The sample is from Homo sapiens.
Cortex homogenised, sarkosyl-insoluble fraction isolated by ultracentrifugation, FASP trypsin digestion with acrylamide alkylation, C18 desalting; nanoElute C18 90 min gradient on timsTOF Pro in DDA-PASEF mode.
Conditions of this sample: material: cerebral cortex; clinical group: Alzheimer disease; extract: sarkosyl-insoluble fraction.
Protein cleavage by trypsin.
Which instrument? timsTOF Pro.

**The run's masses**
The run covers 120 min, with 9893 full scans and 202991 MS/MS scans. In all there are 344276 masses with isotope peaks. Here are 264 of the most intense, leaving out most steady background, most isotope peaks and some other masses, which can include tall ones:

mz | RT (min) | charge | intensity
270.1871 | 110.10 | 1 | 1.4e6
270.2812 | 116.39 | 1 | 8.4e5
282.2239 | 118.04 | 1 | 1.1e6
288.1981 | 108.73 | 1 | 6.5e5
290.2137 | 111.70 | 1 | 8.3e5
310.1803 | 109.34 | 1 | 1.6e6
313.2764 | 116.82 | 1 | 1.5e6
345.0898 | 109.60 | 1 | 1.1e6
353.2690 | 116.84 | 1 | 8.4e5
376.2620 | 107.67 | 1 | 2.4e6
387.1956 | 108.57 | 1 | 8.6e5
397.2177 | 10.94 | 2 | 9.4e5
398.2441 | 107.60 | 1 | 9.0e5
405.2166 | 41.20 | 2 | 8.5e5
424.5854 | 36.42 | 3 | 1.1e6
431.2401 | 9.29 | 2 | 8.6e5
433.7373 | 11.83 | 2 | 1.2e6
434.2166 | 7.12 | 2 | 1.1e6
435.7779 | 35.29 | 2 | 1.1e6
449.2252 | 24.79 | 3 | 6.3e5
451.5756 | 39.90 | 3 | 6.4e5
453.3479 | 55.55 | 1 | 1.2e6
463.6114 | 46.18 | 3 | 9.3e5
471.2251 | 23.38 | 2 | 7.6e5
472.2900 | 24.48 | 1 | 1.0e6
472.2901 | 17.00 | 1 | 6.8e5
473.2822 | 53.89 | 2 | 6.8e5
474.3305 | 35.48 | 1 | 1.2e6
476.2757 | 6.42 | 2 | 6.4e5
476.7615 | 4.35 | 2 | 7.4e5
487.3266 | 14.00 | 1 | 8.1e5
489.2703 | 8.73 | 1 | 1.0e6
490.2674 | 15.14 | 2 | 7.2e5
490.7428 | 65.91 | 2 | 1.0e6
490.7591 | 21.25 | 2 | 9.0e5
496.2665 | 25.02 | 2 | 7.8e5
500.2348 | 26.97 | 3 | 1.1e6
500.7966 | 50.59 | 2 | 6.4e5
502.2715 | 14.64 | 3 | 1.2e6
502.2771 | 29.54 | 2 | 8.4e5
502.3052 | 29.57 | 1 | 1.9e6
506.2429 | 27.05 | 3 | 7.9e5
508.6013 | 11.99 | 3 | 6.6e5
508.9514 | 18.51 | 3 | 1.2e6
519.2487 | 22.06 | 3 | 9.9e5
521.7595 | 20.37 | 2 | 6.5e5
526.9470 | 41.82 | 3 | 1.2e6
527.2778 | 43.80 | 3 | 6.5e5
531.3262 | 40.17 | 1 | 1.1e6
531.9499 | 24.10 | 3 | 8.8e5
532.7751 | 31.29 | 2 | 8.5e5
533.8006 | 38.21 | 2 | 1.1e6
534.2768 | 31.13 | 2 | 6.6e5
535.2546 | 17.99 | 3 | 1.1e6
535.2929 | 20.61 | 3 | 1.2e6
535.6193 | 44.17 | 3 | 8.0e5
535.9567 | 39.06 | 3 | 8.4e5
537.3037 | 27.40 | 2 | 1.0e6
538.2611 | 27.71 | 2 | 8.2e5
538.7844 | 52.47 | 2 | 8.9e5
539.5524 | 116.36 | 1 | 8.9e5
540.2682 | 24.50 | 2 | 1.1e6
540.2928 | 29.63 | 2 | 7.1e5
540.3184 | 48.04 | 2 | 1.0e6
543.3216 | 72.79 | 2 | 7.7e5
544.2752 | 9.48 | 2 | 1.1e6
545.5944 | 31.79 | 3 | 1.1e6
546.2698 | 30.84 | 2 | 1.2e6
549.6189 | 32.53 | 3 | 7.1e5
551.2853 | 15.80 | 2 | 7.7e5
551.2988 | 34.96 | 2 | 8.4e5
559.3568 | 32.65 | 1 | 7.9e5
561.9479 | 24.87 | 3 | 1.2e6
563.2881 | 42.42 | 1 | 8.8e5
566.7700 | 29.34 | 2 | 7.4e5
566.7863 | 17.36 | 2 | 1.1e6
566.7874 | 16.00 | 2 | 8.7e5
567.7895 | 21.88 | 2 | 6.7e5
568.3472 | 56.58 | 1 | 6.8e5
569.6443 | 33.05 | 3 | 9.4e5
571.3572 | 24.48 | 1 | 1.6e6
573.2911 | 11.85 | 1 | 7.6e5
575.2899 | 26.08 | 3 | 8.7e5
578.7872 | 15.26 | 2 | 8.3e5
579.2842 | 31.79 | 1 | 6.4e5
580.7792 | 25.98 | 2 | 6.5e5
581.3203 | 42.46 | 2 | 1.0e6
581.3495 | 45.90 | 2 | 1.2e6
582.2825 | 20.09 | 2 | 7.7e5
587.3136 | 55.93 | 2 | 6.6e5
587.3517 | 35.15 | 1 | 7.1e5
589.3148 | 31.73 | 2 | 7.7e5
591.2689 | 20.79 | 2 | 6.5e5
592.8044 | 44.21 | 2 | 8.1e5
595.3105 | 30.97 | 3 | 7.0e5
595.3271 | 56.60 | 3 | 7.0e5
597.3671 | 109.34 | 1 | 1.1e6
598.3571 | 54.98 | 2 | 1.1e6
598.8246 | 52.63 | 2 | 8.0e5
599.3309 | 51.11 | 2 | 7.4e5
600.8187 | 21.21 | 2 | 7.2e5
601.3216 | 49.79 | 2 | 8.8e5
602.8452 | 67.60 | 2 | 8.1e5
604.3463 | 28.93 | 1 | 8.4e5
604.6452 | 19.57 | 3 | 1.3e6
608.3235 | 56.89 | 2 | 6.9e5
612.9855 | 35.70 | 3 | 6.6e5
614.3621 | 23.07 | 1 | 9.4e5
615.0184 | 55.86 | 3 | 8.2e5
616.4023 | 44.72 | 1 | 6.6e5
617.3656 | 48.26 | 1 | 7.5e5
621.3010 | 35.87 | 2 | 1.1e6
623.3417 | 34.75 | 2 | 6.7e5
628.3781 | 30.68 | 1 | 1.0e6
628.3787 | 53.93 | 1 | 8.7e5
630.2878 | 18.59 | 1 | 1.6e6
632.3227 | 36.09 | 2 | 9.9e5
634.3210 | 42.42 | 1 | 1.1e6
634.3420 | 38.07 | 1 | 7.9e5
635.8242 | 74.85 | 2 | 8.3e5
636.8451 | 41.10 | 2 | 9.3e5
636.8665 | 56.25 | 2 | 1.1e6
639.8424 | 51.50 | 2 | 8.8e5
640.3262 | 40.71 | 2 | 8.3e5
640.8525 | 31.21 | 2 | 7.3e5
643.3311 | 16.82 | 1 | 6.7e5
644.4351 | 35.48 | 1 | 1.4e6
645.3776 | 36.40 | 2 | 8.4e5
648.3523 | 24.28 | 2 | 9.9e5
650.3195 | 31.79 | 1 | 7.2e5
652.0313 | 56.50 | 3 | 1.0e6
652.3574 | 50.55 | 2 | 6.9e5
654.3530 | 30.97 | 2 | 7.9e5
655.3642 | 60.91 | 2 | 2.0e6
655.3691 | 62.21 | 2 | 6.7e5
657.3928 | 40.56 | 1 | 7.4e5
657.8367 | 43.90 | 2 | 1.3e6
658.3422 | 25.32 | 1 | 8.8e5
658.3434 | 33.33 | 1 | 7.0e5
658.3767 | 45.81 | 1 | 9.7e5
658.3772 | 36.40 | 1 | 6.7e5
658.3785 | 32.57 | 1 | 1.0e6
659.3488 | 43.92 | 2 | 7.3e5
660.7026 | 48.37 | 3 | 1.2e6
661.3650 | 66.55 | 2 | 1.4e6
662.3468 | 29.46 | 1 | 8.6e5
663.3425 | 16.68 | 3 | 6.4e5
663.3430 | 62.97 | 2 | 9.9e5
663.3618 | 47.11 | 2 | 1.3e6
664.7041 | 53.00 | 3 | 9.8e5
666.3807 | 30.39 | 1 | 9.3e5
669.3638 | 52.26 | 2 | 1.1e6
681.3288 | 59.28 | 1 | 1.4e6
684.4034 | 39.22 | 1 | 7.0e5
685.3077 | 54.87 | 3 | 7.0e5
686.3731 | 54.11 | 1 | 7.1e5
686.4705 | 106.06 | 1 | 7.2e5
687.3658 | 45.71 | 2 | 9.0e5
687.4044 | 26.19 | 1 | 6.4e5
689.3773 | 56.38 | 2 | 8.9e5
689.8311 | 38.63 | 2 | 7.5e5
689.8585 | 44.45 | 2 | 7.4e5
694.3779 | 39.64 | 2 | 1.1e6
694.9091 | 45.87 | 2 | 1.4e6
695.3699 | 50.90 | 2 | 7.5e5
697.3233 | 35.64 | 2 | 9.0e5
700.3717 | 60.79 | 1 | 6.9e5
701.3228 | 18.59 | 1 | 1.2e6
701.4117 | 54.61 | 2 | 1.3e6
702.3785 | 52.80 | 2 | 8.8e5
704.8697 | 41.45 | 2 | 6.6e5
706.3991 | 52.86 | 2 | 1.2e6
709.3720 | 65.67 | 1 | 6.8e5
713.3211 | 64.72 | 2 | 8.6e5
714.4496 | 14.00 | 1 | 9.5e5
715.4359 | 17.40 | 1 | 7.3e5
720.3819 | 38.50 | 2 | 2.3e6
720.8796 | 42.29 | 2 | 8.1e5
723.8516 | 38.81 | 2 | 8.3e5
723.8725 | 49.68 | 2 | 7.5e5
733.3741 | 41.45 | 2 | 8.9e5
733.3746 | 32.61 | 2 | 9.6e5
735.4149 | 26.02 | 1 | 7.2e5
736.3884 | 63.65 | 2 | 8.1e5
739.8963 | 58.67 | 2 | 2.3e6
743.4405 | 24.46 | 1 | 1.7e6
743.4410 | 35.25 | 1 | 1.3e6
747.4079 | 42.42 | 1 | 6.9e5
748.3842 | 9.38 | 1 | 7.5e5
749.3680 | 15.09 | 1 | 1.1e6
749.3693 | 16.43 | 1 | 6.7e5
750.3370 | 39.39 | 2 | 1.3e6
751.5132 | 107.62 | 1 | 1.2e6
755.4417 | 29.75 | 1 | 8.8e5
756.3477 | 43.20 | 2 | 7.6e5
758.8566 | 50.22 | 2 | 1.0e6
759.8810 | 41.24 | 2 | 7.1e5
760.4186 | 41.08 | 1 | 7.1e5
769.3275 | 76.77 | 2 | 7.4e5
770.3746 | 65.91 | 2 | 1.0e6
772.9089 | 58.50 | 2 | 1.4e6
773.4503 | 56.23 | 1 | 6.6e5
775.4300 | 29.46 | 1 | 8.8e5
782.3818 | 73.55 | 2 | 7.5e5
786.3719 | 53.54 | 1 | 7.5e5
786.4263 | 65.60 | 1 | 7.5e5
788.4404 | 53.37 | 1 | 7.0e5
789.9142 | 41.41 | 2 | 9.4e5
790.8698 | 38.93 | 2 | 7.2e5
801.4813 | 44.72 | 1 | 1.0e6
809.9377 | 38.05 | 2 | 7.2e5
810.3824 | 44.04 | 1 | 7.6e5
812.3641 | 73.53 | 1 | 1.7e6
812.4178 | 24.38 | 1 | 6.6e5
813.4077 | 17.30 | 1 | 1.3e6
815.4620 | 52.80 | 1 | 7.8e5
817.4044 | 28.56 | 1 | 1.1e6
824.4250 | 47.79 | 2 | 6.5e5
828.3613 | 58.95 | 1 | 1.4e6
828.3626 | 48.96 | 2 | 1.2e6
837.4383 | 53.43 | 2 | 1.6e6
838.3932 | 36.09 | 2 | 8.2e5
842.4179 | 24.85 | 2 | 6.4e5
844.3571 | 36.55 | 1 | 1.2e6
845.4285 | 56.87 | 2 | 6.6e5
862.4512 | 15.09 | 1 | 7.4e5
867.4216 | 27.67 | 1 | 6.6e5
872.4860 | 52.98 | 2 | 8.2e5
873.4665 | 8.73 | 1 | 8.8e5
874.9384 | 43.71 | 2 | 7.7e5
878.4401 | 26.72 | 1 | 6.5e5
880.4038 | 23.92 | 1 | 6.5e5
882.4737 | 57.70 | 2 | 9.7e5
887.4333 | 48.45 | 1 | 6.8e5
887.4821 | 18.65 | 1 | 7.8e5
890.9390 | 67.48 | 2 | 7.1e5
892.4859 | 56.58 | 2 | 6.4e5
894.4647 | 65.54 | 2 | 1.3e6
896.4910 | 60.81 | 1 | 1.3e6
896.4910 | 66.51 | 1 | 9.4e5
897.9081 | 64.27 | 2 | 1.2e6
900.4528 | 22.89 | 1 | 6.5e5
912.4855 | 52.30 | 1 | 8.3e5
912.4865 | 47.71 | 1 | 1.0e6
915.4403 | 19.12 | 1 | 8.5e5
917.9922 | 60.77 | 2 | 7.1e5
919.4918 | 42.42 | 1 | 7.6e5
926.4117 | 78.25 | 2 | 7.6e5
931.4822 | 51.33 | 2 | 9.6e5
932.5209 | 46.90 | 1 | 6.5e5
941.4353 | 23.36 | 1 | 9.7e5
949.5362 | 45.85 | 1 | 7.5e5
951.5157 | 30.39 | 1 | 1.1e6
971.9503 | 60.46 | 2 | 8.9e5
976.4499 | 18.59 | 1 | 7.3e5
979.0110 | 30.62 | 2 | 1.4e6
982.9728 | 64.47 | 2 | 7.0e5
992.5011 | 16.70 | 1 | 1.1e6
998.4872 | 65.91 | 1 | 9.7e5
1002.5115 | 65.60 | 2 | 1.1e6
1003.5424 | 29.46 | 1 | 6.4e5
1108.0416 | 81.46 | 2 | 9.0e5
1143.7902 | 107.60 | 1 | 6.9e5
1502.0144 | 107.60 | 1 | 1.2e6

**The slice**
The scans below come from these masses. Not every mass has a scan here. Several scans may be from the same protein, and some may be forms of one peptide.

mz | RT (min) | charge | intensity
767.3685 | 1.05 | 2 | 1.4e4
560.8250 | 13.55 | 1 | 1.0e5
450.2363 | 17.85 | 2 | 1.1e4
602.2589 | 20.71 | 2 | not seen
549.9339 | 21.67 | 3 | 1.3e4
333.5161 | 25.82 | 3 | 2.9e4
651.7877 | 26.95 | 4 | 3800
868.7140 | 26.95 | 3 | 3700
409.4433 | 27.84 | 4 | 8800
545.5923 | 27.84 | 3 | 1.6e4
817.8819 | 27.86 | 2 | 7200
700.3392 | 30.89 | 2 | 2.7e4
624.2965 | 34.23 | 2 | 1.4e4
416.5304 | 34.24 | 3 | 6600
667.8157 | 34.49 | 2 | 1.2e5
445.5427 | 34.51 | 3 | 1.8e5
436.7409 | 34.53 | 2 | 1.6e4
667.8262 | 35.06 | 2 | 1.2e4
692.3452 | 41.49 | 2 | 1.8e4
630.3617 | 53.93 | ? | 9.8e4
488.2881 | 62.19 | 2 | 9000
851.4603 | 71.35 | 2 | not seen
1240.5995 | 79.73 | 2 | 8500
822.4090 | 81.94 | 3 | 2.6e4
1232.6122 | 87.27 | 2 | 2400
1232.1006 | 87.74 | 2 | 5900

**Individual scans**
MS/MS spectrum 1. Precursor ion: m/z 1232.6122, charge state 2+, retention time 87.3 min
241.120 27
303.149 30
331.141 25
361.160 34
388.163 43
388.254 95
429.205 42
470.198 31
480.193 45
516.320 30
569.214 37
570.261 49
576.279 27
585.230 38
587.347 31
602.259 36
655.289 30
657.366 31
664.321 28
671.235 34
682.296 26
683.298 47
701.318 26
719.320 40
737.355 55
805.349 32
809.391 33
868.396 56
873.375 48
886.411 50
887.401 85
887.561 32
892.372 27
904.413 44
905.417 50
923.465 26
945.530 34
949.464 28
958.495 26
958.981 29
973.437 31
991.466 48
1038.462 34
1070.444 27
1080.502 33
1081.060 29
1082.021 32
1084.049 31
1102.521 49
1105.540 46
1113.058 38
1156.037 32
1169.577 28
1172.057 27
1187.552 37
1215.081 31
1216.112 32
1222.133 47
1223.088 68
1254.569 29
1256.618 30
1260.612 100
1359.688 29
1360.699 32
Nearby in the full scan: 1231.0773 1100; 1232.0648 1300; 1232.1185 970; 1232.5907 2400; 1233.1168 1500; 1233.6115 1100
Leading candidate: VSNGAGTMSVSLVADENPFAQGALK isolated at M+1
How sure: 0.75
Also possible: none of these - 0.25
Source protein: Gelsolin (GSN, P06396), if the peptide is right
Marked peaks:
388.25	y4
429.21	b5
516.32	y5
570.26	b7-NH3
587.35	y6
805.35	b9
886.41	b10-H2O
887.40	b10-NH3
904.41	b10
905.42	b10 isotope
945.53	y9
973.44	b11-H2O
991.47	b11
1082.02	y22++
1223.09	precursor-H2O++
1256.62	b14-H2O
1260.61	y12
1359.69	y13
1360.70	y13 isotope

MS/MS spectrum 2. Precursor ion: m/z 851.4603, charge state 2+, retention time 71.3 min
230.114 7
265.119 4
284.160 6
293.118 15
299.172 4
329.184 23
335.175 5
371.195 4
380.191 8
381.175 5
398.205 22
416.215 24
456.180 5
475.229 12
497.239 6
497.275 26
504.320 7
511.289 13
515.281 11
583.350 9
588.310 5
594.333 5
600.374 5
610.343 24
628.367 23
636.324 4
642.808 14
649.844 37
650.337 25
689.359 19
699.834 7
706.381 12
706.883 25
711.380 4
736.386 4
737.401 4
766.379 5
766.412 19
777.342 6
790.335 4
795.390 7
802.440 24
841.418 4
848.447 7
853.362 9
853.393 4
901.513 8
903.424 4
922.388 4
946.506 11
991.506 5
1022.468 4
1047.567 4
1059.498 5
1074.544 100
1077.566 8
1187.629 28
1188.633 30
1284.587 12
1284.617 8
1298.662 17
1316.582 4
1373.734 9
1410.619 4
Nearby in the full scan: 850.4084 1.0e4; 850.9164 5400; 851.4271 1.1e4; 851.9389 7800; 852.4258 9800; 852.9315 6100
Leading candidate: TQVSVLPEGGETPLFK
How sure: 0.90
Also possible: none found
Source protein: Gelsolin (GSN, P06396)
Marked peaks:
230.11	b2
329.18	b3
398.21	b4-H2O
416.22	b4
497.28	b5-H2O
504.32	y4
515.28	b5
600.37	a6
628.37	b6
848.45	y8
1074.54	y10
1187.63	y11
1188.63	y11 isotope
1373.73	y13

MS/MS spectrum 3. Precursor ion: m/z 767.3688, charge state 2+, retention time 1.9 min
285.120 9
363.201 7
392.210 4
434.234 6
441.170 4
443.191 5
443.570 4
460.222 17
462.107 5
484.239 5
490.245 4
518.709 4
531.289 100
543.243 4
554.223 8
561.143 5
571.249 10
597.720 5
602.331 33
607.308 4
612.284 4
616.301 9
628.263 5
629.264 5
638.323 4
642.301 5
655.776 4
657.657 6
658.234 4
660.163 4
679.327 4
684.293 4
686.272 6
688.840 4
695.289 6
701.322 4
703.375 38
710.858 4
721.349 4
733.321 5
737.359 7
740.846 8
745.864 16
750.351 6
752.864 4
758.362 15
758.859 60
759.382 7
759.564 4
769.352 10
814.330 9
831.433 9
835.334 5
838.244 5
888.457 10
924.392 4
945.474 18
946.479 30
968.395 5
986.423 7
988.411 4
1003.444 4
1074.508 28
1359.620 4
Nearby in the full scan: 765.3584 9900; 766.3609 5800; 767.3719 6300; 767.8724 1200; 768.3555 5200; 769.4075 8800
Leading candidate: GGTSR[+0.9840]EGGQTAPASTR
How sure: 0.90
Also possible: none found
Source protein: Gelsolin (GSN, P06396)
Marked peaks:
285.12	b4-H2O
363.20	y3
434.23	y4
443.19	b5-NH3
460.22	b5
531.29	y5
571.25	b6-H2O
602.33	y6
607.31	y12-H2O++
616.30	y12++
628.26	b7-H2O
629.26	b7-NH3
686.27	b8-NH3
703.38	y7
758.36	precursor-H2O++
758.86	precursor-NH3++
814.33	b9-NH3
831.43	y8
888.46	y9
945.47	y10
986.42	b11-NH3
1003.44	b11
1074.51	y11
1359.62	b15

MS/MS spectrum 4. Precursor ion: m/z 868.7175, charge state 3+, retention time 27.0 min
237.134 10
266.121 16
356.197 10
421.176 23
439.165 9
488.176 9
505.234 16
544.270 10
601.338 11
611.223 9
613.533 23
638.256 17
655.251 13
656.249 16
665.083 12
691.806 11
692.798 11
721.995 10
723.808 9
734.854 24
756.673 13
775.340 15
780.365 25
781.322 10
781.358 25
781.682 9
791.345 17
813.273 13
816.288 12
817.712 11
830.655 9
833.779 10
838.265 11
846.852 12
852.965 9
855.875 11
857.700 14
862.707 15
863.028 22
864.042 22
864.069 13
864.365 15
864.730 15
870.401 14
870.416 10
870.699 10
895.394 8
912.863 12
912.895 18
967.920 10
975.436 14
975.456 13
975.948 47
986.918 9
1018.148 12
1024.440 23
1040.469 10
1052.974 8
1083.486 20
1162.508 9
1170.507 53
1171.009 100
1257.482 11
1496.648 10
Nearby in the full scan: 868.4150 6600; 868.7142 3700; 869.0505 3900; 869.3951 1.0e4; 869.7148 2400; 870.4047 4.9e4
Leading candidate: TYC[+71.0371]SEPEKVDKDNEDFQESNR
How sure: 0.90
Also possible: none found
Source protein: Ceruloplasmin (CP, P00450)
Marked peaks:
439.17	b3
505.23	y4
655.25	b5
780.37	y6
846.85	b14-NH3++
862.71	precursor-H2O+++
863.03	precursor-NH3+++
895.39	y7
912.90	b15++
975.44	y16++
1024.44	y8
1083.49	y18++
1170.51	y19++
1171.01	y19++ isotope
1496.65	y12

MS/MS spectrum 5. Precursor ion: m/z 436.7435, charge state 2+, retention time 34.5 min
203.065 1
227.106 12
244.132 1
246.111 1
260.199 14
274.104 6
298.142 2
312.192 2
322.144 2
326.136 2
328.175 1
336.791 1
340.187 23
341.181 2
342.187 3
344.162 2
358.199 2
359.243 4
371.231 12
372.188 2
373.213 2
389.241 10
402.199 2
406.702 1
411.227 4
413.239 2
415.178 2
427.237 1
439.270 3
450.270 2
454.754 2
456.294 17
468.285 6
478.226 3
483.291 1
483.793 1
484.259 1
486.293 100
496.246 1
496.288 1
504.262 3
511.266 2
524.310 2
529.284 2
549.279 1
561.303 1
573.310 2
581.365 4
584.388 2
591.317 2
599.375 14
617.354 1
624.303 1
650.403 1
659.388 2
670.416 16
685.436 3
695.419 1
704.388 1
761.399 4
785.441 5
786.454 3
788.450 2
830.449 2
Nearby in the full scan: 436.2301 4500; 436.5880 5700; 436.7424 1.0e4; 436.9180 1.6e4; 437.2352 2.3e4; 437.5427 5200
Leading candidate: SDAIPELK
How sure: 0.99
Also possible: none found
Source protein: Malate dehydrogenase, mitochondrial (MDH2, P40926)
Marked peaks:
203.07	b2
246.11	a3
260.20	y2
274.10	b3
340.19	int. IPE
371.23	y3-H2O
389.24	y3
411.23	int. AIPE
468.29	y4-H2O
486.29	y4
581.37	y5-H2O
599.38	y5
670.42	y6
785.44	y7

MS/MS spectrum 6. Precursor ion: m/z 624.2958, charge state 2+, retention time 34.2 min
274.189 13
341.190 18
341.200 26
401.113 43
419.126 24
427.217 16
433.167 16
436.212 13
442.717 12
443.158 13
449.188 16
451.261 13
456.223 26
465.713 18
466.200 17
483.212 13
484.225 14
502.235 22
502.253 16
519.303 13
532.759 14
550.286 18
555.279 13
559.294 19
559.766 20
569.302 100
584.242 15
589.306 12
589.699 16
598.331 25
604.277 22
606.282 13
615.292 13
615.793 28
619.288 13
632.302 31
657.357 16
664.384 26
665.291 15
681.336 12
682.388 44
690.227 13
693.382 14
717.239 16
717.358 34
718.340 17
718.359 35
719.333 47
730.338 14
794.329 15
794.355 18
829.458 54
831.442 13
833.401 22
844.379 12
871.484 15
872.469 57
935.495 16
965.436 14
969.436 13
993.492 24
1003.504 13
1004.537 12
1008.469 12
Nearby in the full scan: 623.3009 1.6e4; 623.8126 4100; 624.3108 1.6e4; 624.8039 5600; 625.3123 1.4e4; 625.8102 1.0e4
Leading candidate: EDC[+71.0371]FILDHGK
How sure: 0.99
Also possible: none found
Source protein: Gelsolin (GSN, P06396)
Marked peaks:
341.19	y3
401.11	b3-H2O
419.13	b3
456.22	y4
502.25	y8++
559.77	y9++
569.30	y5
615.29	precursor-H2O++
664.38	y6-H2O
682.39	y6
829.46	y7
1003.50	y8

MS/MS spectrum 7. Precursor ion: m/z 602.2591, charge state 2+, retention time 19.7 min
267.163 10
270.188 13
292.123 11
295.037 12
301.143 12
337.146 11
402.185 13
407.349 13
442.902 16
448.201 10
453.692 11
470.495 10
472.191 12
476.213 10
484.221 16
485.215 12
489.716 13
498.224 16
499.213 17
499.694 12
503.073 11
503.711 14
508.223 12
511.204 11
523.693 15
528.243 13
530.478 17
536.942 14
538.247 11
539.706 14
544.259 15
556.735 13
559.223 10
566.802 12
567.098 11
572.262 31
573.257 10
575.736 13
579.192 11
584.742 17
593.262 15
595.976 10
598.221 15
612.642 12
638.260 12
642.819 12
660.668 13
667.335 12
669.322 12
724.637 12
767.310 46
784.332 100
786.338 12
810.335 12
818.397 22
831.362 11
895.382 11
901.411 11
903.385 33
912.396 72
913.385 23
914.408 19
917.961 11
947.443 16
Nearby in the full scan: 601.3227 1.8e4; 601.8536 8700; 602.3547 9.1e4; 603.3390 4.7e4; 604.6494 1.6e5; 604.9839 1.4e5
Leading candidate: NWRDPDQTDG
How sure: 0.98
Also possible: none found
Source protein: Gelsolin (GSN, P06396)
Marked peaks:
484.22	int. RDPD
498.22	b8-H2O++
572.26	b4
669.32	b5
767.31	b6-NH3
784.33	b6
895.38	b7-NH3
903.39	y8
912.40	b7

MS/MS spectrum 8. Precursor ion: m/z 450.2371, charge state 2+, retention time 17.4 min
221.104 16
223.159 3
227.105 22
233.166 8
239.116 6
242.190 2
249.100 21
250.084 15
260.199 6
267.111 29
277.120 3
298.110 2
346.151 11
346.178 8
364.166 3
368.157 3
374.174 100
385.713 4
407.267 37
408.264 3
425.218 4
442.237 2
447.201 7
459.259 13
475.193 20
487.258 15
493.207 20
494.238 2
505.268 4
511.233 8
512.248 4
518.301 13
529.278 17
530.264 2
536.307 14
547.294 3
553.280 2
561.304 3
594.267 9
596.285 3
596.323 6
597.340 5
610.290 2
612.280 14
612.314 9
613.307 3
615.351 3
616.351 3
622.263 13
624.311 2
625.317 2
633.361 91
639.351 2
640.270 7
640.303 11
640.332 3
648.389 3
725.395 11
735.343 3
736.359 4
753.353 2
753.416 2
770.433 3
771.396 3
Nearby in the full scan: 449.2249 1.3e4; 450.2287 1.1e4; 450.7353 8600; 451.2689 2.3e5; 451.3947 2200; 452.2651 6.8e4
Leading candidate: EHPEFLK
How sure: 0.99
Also possible: none found
Source protein: Gelsolin (GSN, P06396)
Marked peaks:
227.11	int. PE
239.12	a2
242.19	y2-H2O
249.10	b2-H2O
260.20	y2
267.11	b2
277.12	int. EF
346.15	b3-H2O
364.17	b3
374.17	int. PEF
385.71	y6++
407.27	y3
475.19	b4-H2O
487.26	int. PEFL
493.21	b4
511.23	int. HPEF
518.30	y4-H2O
536.31	y4
612.28	a5
615.35	y5-H2O
622.26	b5-H2O
633.36	y5
640.27	b5
735.34	b6-H2O
753.35	b6
770.43	y6

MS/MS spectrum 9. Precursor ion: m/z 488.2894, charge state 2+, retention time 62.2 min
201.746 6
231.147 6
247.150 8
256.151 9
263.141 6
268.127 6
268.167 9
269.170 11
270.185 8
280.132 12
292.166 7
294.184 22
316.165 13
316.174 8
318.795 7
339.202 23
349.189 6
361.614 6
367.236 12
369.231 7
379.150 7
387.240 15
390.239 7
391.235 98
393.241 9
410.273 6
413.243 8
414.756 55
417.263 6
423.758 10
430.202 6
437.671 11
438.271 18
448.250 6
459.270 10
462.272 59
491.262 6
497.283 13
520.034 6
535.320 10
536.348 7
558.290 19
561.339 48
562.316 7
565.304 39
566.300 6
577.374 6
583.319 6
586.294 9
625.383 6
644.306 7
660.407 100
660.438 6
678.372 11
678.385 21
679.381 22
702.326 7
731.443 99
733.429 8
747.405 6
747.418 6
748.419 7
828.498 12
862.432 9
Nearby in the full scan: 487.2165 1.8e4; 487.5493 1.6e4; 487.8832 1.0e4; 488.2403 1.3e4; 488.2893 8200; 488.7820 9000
Leading candidate: FPAVVAPFK
How sure: 0.99
Also possible: none found
Source protein: Glycine--tRNA ligase (GARS1, P41250)
Marked peaks:
268.17	int. PAV
294.18	y2
316.17	b3
367.24	int. PAVV
391.24	y3
414.76	y8++
438.27	int. PAVVA
462.27	y4
535.32	int. PAVVAP
561.34	y5
660.41	y6
731.44	y7
828.50	y8

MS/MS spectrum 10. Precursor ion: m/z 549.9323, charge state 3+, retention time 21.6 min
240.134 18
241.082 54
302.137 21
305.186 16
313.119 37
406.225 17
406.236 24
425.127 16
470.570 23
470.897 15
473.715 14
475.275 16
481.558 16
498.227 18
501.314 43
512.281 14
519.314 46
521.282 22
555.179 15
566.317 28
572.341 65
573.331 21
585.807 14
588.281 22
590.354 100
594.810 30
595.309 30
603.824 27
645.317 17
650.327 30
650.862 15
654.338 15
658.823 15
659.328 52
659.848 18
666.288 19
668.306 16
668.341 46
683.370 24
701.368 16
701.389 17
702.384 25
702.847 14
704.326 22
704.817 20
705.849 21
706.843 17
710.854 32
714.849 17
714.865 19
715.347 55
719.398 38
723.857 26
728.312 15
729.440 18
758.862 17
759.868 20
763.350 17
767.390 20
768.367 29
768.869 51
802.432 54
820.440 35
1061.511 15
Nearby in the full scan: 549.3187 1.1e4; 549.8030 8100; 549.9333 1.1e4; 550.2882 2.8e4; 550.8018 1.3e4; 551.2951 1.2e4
Leading candidate: DSQEEEKT[-18.0106]EALTSAK
How sure: 0.25
Also possible: DSQEE[-18.0106]EKTEALTSAK - 0.20; DSQEEE[-18.0106]KTEALTSAK - 0.20; DSQE[-18.0106]EEKTEALTSAK - 0.05; none of these - 0.30
The site of the modification is ambiguous.
Source protein: Gelsolin (GSN, P06396), if the peptide is right
Marked peaks, taking the likeliest candidate:
305.19	y3
313.12	b3-H2O
406.23	y4
519.31	y5
521.28	y10-H2O++
572.34	y6-H2O
573.33	y6-NH3
585.81	y11-H2O++
590.35	y6
594.81	y11++
595.31	y11++ isotope
650.33	y12-H2O++
659.33	y12++
701.39	y7-H2O
714.85	y13-NH3++
719.40	y7
802.43	y8

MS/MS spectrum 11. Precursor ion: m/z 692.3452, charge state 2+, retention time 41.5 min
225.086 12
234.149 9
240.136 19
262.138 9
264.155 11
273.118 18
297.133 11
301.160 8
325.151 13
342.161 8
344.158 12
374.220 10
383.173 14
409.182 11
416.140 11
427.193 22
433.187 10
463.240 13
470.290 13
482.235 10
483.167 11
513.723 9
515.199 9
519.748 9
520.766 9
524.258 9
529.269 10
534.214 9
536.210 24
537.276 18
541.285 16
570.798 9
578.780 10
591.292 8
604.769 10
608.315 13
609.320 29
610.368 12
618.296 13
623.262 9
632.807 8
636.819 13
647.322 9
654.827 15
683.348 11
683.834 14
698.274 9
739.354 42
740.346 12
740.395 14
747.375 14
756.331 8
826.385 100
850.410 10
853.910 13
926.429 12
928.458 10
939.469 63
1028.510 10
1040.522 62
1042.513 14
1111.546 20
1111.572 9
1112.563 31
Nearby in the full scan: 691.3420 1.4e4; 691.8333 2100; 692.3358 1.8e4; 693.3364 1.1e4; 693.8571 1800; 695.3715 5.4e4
Leading candidate: GAGSATLSMAYAGAR
How sure: 0.99
Also possible: none found
Source protein: Malate dehydrogenase, mitochondrial (MDH2, P40926)
Marked peaks:
273.12	b4
344.16	b5
374.22	y4
427.19	b6-H2O
520.77	y10++
537.28	y5
591.29	y6-NH3
608.32	y6
654.83	y14-H2O++
683.83	precursor-NH3++
739.35	y7
826.39	y8
939.47	y9
1040.52	y10
1111.55	y11

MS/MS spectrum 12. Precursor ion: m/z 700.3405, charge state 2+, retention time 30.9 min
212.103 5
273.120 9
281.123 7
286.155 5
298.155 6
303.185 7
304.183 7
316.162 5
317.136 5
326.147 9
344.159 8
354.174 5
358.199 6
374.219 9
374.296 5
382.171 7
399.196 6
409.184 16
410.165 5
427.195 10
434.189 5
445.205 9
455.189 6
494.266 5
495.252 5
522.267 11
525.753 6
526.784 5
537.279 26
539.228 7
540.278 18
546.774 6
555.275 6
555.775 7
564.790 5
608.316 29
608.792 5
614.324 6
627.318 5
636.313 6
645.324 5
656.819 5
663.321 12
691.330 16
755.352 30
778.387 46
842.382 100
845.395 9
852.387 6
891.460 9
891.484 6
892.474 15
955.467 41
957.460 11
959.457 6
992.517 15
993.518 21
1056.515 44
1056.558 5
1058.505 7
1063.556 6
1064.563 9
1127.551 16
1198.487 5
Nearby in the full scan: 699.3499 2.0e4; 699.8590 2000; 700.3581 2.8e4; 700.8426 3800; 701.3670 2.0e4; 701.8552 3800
Compared with scan 11, this peptide measures about 15.99 Da heavier. The peaks in common include scan 11's b4, b5, y4, y5 and y6. Shifted by that mass: scan 11's y7 to 755.35, y8 to 842.38, y9 to 955.47, y10 to 1056.52, y11 to 1127.55.
Leading candidate: GAGSATLSM[+15.9949]AYAGAR
How sure: 0.99
Also possible: none found
Source protein: Malate dehydrogenase, mitochondrial (MDH2, P40926)
Marked peaks:
273.12	b4
286.16	y3-NH3
316.16	a5
326.15	b5-H2O
344.16	b5
374.22	y4
427.20	b6-H2O
445.21	b6
537.28	y5
540.28	b7-H2O
555.28	y11-H2O++
555.78	y11-H2O++ isotope
608.32	y6
636.31	y13++
645.32	b8
691.33	precursor-H2O++
755.35	y7
778.39	y8-CH4SO
842.38	y8
955.47	y9
992.52	y10-CH4SO
1056.52	y10
1063.56	y11-CH4SO
1127.55	y11

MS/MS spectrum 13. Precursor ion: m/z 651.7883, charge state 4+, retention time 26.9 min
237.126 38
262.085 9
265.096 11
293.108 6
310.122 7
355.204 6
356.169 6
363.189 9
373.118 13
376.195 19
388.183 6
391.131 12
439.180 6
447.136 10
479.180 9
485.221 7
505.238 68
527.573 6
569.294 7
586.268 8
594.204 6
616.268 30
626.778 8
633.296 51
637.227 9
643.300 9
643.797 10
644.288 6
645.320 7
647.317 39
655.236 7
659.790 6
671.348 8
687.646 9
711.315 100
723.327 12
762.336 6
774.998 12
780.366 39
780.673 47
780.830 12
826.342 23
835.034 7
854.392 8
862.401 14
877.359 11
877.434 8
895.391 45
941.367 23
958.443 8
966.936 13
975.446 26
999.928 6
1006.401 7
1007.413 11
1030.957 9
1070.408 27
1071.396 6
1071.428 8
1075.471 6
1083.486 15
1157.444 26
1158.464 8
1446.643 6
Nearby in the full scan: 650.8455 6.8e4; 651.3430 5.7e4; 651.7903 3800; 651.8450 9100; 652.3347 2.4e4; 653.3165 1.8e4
The same neutral mass as scan 4, in a different charge state and at about the same time. Shared peaks include that scan's b5, y4, y6, y7, y16++ and y18++.
Leading candidate: TYC[+71.0371]SEPEKVDKDNEDFQESNR
How sure: 0.99
Also possible: none found
Source protein: Ceruloplasmin (CP, P00450)
Marked peaks:
237.13	a2
262.09	int. C[+71.0371]S
373.12	int. C[+71.0371]SE-H2O
376.20	y3
391.13	int. C[+71.0371]SE
505.24	y4
527.57	b13+++
569.29	int. PEKVD
616.27	y5-NH3
633.30	y5
637.23	b5-H2O
655.24	b5
780.37	y6
780.67	y19+++
835.03	y20+++
862.40	y14++
895.39	y7
966.94	y16-NH3++
975.45	y16++
1007.41	y8-NH3
1030.96	y17-H2O++
1083.49	y18++
Probable co-eluting peptide: FSEDDPEYM[+15.9949]R, charge 2, m/z 652.76; its peaks: b4 479.18, y3 485.22, b5 594.20, y5 711.32, y6 826.34, y7 941.37, y8 1070.41, y9 1157.44

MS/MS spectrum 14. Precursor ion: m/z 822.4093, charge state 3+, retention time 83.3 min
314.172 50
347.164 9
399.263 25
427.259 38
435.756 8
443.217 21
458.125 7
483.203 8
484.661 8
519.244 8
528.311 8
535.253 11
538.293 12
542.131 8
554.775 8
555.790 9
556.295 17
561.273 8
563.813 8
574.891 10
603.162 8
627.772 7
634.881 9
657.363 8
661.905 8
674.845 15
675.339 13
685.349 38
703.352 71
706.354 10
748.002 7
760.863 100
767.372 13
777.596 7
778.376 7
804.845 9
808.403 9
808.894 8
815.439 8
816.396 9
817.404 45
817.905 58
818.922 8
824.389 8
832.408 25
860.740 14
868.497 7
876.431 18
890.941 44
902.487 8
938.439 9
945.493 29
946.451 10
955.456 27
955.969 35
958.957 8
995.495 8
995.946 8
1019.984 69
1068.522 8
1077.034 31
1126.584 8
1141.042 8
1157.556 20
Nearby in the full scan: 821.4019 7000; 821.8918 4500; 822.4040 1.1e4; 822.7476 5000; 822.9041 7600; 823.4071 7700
Leading candidate: no peptide assigned

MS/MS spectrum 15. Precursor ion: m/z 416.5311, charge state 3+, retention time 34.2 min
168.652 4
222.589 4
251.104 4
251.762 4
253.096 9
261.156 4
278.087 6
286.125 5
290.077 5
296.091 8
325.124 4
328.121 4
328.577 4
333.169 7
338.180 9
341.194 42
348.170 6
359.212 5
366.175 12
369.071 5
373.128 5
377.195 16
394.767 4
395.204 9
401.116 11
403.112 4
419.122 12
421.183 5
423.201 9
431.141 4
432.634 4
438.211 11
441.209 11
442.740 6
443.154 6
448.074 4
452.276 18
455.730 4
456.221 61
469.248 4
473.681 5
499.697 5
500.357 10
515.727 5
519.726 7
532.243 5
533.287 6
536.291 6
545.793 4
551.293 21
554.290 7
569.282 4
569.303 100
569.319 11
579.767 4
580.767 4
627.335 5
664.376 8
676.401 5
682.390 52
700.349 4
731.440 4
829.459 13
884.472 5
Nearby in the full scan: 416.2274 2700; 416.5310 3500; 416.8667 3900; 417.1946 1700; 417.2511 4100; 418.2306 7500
Same neutral mass as scan 6, in a different charge state and at about the same time. Shared peaks include that scan's b3, y3, y4, y5, y6 and y7.
Leading candidate: EDC[+71.0371]FILDHGK
How sure: 0.99
Also possible: none found
Source protein: Gelsolin (GSN, P06396)
Marked peaks:
253.10	int. DH
341.19	y3
366.18	int. LDH
401.12	b3-H2O
419.12	b3
423.20	int. LDHG
438.21	y4-H2O
456.22	y4
551.29	y5-H2O
569.30	y5
664.38	y6-H2O
682.39	y6
829.46	y7

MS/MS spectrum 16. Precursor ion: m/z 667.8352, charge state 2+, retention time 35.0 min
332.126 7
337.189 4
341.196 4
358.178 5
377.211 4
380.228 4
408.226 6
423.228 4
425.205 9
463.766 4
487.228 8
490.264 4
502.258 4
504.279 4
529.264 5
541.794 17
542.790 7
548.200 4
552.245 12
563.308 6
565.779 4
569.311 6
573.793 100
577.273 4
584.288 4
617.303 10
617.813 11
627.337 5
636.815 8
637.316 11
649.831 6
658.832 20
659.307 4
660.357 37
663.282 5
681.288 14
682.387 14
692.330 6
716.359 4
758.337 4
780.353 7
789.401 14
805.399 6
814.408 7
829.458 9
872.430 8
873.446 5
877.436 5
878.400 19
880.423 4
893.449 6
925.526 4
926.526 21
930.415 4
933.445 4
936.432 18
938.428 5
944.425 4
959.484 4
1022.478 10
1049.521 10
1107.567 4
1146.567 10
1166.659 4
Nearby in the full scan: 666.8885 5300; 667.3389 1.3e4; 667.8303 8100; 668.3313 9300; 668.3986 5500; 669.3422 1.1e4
Leading candidate: QAIELVESGGM[+15.9949]GK
How sure: 0.90
Also possible: none found
Source protein: Sodium/hydrogen exchanger 1 (SLC9A1, P19634)
Marked peaks:
425.21	b4-NH3
552.25	y6
658.83	precursor-H2O++
663.28	y7-H2O
681.29	y7
716.36	y8-CH4SO
780.35	y8
893.45	y9
1022.48	y10

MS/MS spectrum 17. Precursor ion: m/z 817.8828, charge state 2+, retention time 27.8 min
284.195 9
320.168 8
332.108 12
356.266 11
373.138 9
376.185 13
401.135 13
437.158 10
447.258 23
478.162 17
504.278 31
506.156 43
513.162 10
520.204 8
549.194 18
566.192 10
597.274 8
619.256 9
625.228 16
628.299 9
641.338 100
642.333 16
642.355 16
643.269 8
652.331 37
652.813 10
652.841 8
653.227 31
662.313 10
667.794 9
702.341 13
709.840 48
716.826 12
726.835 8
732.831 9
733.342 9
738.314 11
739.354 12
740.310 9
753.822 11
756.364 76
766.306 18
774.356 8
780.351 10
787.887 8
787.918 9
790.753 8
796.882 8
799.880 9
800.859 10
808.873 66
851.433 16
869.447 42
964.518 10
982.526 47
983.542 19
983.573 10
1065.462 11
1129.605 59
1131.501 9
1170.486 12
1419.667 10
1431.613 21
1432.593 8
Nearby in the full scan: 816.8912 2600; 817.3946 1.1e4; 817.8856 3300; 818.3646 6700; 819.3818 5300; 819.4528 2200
Leading candidate: SEDC[+71.0371]FILDHGKDGK
How sure: 0.99
Also possible: none found
Source protein: Gelsolin (GSN, P06396)
Marked peaks:
332.11	b3
447.26	y4
478.16	a4
504.28	y5
506.16	b4
566.19	int. EDC[+71.0371]F
625.23	a5
641.34	y6
652.33	y11++
653.23	b5
709.84	y12++
738.31	a6
756.36	y7
766.31	b6
774.36	y13++
808.87	precursor-H2O++
851.43	y8-H2O
869.45	y8
964.52	y9-H2O
982.53	y9
1129.61	y10
1170.49	b10-H2O
1431.61	b12

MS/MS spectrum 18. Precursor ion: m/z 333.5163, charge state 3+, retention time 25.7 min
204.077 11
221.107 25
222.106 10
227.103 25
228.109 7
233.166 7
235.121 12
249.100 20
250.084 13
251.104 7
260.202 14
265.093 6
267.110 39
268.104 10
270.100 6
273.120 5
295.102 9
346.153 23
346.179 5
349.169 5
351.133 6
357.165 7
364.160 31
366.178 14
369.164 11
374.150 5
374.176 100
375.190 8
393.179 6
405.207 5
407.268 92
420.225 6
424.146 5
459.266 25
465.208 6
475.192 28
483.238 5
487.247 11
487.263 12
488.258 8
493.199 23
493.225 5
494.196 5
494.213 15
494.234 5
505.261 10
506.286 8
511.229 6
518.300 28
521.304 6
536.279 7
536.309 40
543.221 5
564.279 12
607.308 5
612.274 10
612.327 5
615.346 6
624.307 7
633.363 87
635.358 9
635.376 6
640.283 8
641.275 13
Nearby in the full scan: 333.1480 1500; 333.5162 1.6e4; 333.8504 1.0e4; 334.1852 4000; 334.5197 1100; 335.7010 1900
Leading candidate: VEHPEFLK
How sure: 0.35
Also possible: none of these - 0.65
Source protein: Gelsolin (GSN, P06396), if the peptide is right
Marked peaks:
346.15	int. EHP-H2O
364.16	int. EHP
366.18	b3
407.27	y3
511.23	int. HPEF
518.30	y4-H2O
536.31	y4
615.35	y5-H2O
633.36	y5

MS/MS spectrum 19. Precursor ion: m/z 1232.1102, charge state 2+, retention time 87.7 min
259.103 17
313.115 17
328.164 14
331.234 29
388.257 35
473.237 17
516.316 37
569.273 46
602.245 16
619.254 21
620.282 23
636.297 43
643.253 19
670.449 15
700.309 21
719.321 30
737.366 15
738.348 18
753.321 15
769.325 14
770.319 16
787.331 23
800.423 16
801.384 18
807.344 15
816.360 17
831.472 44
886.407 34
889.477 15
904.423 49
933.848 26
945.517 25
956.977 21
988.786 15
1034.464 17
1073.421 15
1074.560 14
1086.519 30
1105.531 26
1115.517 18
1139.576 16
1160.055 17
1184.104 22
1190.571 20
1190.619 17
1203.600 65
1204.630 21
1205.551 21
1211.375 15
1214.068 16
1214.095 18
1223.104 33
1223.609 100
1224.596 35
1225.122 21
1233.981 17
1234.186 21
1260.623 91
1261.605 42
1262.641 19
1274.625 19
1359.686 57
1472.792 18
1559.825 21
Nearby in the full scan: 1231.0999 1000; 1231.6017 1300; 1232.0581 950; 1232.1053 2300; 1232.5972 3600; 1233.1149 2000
Leading candidate: VSNGAGTMSVSLVADENPFAQGALK
How sure: 0.90
Also possible: none found
Source protein: Gelsolin (GSN, P06396)
Marked peaks:
259.10	int. SNG
328.16	int. AQGA
331.23	y3
388.26	y4
516.32	y5
569.27	b7-H2O
700.31	b8-H2O
787.33	b9-H2O
831.47	y8
886.41	b10-H2O
904.42	b10
945.52	y9
1074.56	y10
1086.52	b12-H2O
1203.60	b13
1223.10	precursor-H2O++
1223.61	precursor-NH3++
1260.62	y12
1359.69	y13
1472.79	y14
1559.83	y15

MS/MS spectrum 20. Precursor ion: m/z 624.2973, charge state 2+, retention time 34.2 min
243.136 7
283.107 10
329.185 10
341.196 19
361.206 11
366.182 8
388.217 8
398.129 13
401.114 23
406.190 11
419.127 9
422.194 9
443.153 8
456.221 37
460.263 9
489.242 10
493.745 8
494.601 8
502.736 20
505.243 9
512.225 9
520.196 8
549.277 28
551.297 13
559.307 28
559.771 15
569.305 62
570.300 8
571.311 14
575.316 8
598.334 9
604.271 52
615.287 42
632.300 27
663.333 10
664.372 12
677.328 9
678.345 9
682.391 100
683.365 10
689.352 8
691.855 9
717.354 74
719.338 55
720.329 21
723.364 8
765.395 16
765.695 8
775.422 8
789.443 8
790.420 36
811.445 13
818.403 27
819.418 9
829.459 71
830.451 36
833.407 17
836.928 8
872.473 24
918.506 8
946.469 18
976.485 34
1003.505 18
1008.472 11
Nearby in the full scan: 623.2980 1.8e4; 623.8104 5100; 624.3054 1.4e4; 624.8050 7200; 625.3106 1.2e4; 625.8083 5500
Same precursor as scan 6 and at about the same time. The peaks in common include scan 6's b3, y3, y4, y5, y6, y7, y8 and y9++.
Leading candidate: EDC[+71.0371]FILDHGK
How sure: 0.99
Also possible: none found
Source protein: Gelsolin (GSN, P06396)
Marked peaks:
341.20	y3
401.11	b3-H2O
419.13	b3
456.22	y4
493.75	y8-NH3++
551.30	y5-H2O
559.77	y9++
569.31	y5
615.29	precursor-H2O++
682.39	y6
811.45	y7-H2O
829.46	y7
1003.51	y8

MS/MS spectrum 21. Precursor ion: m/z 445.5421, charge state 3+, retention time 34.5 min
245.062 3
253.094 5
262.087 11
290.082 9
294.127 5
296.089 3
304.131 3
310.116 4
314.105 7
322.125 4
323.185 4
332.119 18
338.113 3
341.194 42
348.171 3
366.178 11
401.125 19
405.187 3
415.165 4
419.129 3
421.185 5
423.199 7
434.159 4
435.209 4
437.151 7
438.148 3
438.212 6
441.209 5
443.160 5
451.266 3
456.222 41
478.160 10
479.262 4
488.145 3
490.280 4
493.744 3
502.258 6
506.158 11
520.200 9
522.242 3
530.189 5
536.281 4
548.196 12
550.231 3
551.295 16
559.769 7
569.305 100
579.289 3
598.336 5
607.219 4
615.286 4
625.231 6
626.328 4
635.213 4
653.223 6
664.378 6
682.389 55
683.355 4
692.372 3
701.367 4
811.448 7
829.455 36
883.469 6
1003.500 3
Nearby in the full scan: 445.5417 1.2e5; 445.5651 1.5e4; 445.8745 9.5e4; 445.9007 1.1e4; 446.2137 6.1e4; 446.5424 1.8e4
Compared with scan 20, the neutral mass is about 87.02 Da heavier. The peaks in common include scan 20's y3, y4, y5, y6, y7, y8 and y9++. Moved by the same mass: scan 20's b3 to 506.16 (b4 here).
Leading candidate: SEDC[+71.0371]FILDHGK
How sure: 0.99
Also possible: none found
Source protein: Gelsolin (GSN, P06396)
Marked peaks:
253.09	int. DH
262.09	int. DC[+71.0371]-CO
290.08	int. DC[+71.0371]
310.12	int. DHG
323.19	y3-H2O
341.19	y3
366.18	int. LDH
423.20	int. LDHG
435.21	int. C[+71.0371]FI
437.15	int. DC[+71.0371]F
438.21	y4-H2O
456.22	y4
478.16	a4
479.26	int. ILDH
488.15	b4-H2O
493.74	y8-NH3++
502.26	y8++
506.16	b4
550.23	int. DC[+71.0371]FI
551.30	y5-H2O
559.77	y9++
569.31	y5
615.29	y10-H2O++
625.23	a5
635.21	b5-H2O
653.22	b5
664.38	y6-H2O
682.39	y6
811.45	y7-H2O
829.46	y7
1003.50	y8

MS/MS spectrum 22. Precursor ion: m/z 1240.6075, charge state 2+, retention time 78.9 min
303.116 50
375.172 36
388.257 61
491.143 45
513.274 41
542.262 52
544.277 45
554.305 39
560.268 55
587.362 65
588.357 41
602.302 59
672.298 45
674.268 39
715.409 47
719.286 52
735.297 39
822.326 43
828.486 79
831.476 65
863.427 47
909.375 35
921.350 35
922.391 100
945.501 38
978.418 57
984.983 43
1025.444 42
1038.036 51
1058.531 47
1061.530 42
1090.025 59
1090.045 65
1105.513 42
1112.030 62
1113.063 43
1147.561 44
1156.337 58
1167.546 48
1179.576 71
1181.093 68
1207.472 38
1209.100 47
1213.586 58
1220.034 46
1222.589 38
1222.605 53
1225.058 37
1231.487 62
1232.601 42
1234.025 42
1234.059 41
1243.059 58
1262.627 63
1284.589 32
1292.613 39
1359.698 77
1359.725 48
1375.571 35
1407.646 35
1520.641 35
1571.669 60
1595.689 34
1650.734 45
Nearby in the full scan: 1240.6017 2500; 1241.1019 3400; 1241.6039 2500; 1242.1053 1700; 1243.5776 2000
Compared with scan 19, this peptide measures about 16.99 Da heavier. The peaks in common include that scan's y4, y8 and y13.
Leading candidate: VSN[+0.9840]GAGTM[+15.9949]SVSLVADENPFAQGALK
How sure: 0.65
Also possible: none of these - 0.35
Source protein: Gelsolin (GSN, P06396), if the peptide is right
Marked peaks:
388.26	y4
587.36	y6
735.30	b8
822.33	b9
831.48	y8
1061.53	y21++
1090.05	y22++
1147.56	y23++
1359.70	y13

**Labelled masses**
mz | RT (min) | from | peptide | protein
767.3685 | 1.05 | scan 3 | GGTSR[+0.9840]EGGQTAPASTR | GSN
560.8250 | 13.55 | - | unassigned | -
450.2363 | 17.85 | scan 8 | EHPEFLK | GSN
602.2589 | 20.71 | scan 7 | NWRDPDQTDG | GSN
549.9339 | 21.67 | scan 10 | DSQEEEKT[-18.0106]EALTSAK (only a guess) | GSN, if the peptide is right
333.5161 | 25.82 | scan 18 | VEHPEFLK (only a guess) | GSN, if the peptide is right
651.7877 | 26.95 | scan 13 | TYC[+71.0371]SEPEKVDKDNEDFQESNR | CP
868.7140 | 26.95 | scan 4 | TYC[+71.0371]SEPEKVDKDNEDFQESNR | CP
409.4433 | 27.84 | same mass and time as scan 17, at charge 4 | SEDC[+71.0371]FILDHGKDGK | GSN
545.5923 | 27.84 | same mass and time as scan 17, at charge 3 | SEDC[+71.0371]FILDHGKDGK | GSN
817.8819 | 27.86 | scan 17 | SEDC[+71.0371]FILDHGKDGK | GSN
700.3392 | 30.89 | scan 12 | GAGSATLSM[+15.9949]AYAGAR | MDH2
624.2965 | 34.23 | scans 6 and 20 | EDC[+71.0371]FILDHGK | GSN
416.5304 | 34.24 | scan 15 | EDC[+71.0371]FILDHGK | GSN
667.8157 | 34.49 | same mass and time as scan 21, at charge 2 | SEDC[+71.0371]FILDHGK | GSN
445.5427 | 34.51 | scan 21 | SEDC[+71.0371]FILDHGK | GSN
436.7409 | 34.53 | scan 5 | SDAIPELK | MDH2
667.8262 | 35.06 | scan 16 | QAIELVESGGM[+15.9949]GK | SLC9A1
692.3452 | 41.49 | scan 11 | GAGSATLSMAYAGAR | MDH2
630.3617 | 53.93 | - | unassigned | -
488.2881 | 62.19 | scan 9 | FPAVVAPFK | GARS1
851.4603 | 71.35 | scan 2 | TQVSVLPEGGETPLFK | GSN
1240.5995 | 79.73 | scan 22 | VSN[+0.9840]GAGTM[+15.9949]SVSLVADENPFAQGALK (uncertain) | GSN, if the peptide is right
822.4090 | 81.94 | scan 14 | unassigned | -
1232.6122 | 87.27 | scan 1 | VSNGAGTMSVSLVADENPFAQGALK isolated at M+1 (uncertain) | GSN, if the peptide is right
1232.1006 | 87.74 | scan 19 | VSNGAGTMSVSLVADENPFAQGALK | GSN

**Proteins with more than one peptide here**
- Scans 2, 3, 6, 7, 8, 15, 17, 19, 20 and 21: 8 peptides of Gelsolin (GSN, P06396). These scans cover residues 55-61, 303-341, 375-390, 395-404 and 549-564 of its 782 residues. Scans 1, 10, 18 and 22 may belong here too.
- Scans 5, 11 and 12: 2 peptides of Malate dehydrogenase, mitochondrial (MDH2, P40926). These scans cover residues 243-257 and 317-324 of its 338 residues.